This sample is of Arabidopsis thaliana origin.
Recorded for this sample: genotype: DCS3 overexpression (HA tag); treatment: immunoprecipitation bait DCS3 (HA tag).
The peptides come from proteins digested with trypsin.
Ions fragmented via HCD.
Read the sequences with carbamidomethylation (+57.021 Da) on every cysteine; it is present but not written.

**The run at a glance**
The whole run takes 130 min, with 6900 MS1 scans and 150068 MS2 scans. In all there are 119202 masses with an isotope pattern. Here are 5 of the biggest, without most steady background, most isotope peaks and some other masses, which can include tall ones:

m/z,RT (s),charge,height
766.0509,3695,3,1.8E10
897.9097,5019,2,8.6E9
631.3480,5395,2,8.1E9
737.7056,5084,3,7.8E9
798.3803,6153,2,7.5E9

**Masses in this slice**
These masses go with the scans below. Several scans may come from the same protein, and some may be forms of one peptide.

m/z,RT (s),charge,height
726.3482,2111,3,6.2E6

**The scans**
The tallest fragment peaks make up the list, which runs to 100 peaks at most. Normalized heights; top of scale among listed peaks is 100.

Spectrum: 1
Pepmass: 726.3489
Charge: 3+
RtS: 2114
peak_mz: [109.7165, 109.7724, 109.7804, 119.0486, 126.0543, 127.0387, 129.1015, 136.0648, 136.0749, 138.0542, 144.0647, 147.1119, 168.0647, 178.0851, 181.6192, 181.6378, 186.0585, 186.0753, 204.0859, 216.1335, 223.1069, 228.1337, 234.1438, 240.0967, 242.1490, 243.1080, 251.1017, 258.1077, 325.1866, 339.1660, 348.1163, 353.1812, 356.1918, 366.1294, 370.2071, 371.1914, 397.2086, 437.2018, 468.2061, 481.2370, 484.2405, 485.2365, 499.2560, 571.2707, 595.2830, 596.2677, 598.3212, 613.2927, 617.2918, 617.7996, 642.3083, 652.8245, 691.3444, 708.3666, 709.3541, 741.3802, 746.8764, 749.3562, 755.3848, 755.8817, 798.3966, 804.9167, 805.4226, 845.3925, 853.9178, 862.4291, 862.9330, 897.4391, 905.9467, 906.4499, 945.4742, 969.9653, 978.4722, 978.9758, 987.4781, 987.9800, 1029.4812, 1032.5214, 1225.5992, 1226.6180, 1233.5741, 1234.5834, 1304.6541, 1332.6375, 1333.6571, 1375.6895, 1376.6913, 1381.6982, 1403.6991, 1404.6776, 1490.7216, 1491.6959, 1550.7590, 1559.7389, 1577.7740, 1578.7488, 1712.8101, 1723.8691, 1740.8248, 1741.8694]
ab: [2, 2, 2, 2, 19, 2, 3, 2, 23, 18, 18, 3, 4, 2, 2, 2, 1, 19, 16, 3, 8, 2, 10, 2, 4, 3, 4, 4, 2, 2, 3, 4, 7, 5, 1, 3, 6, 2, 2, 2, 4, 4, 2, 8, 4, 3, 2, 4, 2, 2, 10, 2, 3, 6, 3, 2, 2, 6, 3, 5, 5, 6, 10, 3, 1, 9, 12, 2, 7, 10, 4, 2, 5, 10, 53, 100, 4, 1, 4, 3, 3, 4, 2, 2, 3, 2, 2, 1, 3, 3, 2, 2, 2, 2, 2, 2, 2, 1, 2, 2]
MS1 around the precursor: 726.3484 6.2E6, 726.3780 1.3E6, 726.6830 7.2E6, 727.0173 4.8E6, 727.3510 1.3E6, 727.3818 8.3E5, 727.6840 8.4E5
Putative peptide: YSDVQRPVSGSGVASSYSK, carrying O-linked sugar of composition HexNAc1 (+203.079 Da) at an undetermined site
Match probability: 90%
Competing matches: nothing close
Labelled peaks:
m/z 129.1015: y1-H2O
m/z 136.0749: imm(Y)
m/z 138.0542: ox HexNAc fragment
m/z 144.0647: ox HexNAc fragment
m/z 147.1119: y1
m/z 168.0647: ox HexNAc-2H2O
m/z 186.0753: ox HexNAc-H2O
m/z 204.0859: ox HexNAc
m/z 216.1335: y2-H2O
m/z 223.1069: a2
m/z 228.1337: VQ internal
m/z 234.1438: y2
m/z 251.1017: b2
m/z 348.1163: b3-H2O
m/z 366.1294: b3
m/z 371.1914: y7++
m/z 397.2086: y3
m/z 484.2405: y4
m/z 485.2365: PVSGSG internal
m/z 571.2707: y5
m/z 617.2918: b12++
m/z 642.3083: y6
m/z 691.3444: y14++
m/z 741.3802: y7
m/z 746.8764: y15-NH3++
m/z 749.3562: b6
m/z 755.3848: y15++
m/z 755.8817: y15++ 13C
m/z 798.3966: y8
m/z 804.9167: y16++
m/z 805.4226: y16++ 13C
m/z 853.9178: y17-NH3++
m/z 862.4291: y17++
m/z 862.9330: y17++ 13C
m/z 897.4391: y18-NH3++
m/z 905.9467: y18++
m/z 906.4499: y18++ 13C
m/z 945.4742: b8
m/z 987.4781: Y0++
m/z 987.9800: Y0++ 13C
m/z 1029.4812: y11
m/z 1032.5214: b9
m/z 1225.5992: y13
m/z 1233.5741: b12
m/z 1234.5834: b12 13C
m/z 1304.6541: a13
m/z 1332.6375: b13
m/z 1375.6895: a14
m/z 1376.6913: a14 13C
m/z 1381.6982: y14
m/z 1403.6991: b14
m/z 1490.7216: b15
m/z 1559.7389: b16-H2O
m/z 1577.7740: b16
m/z 1712.8101: a17
m/z 1723.8691: y17
m/z 1740.8248: b17

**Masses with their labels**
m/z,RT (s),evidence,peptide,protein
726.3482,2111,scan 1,"YSDVQRPVSGSGVASSYSK and O-linked sugar of composition HexNAc1 (+203.079 Da), position not fixed by the fragments",ECT2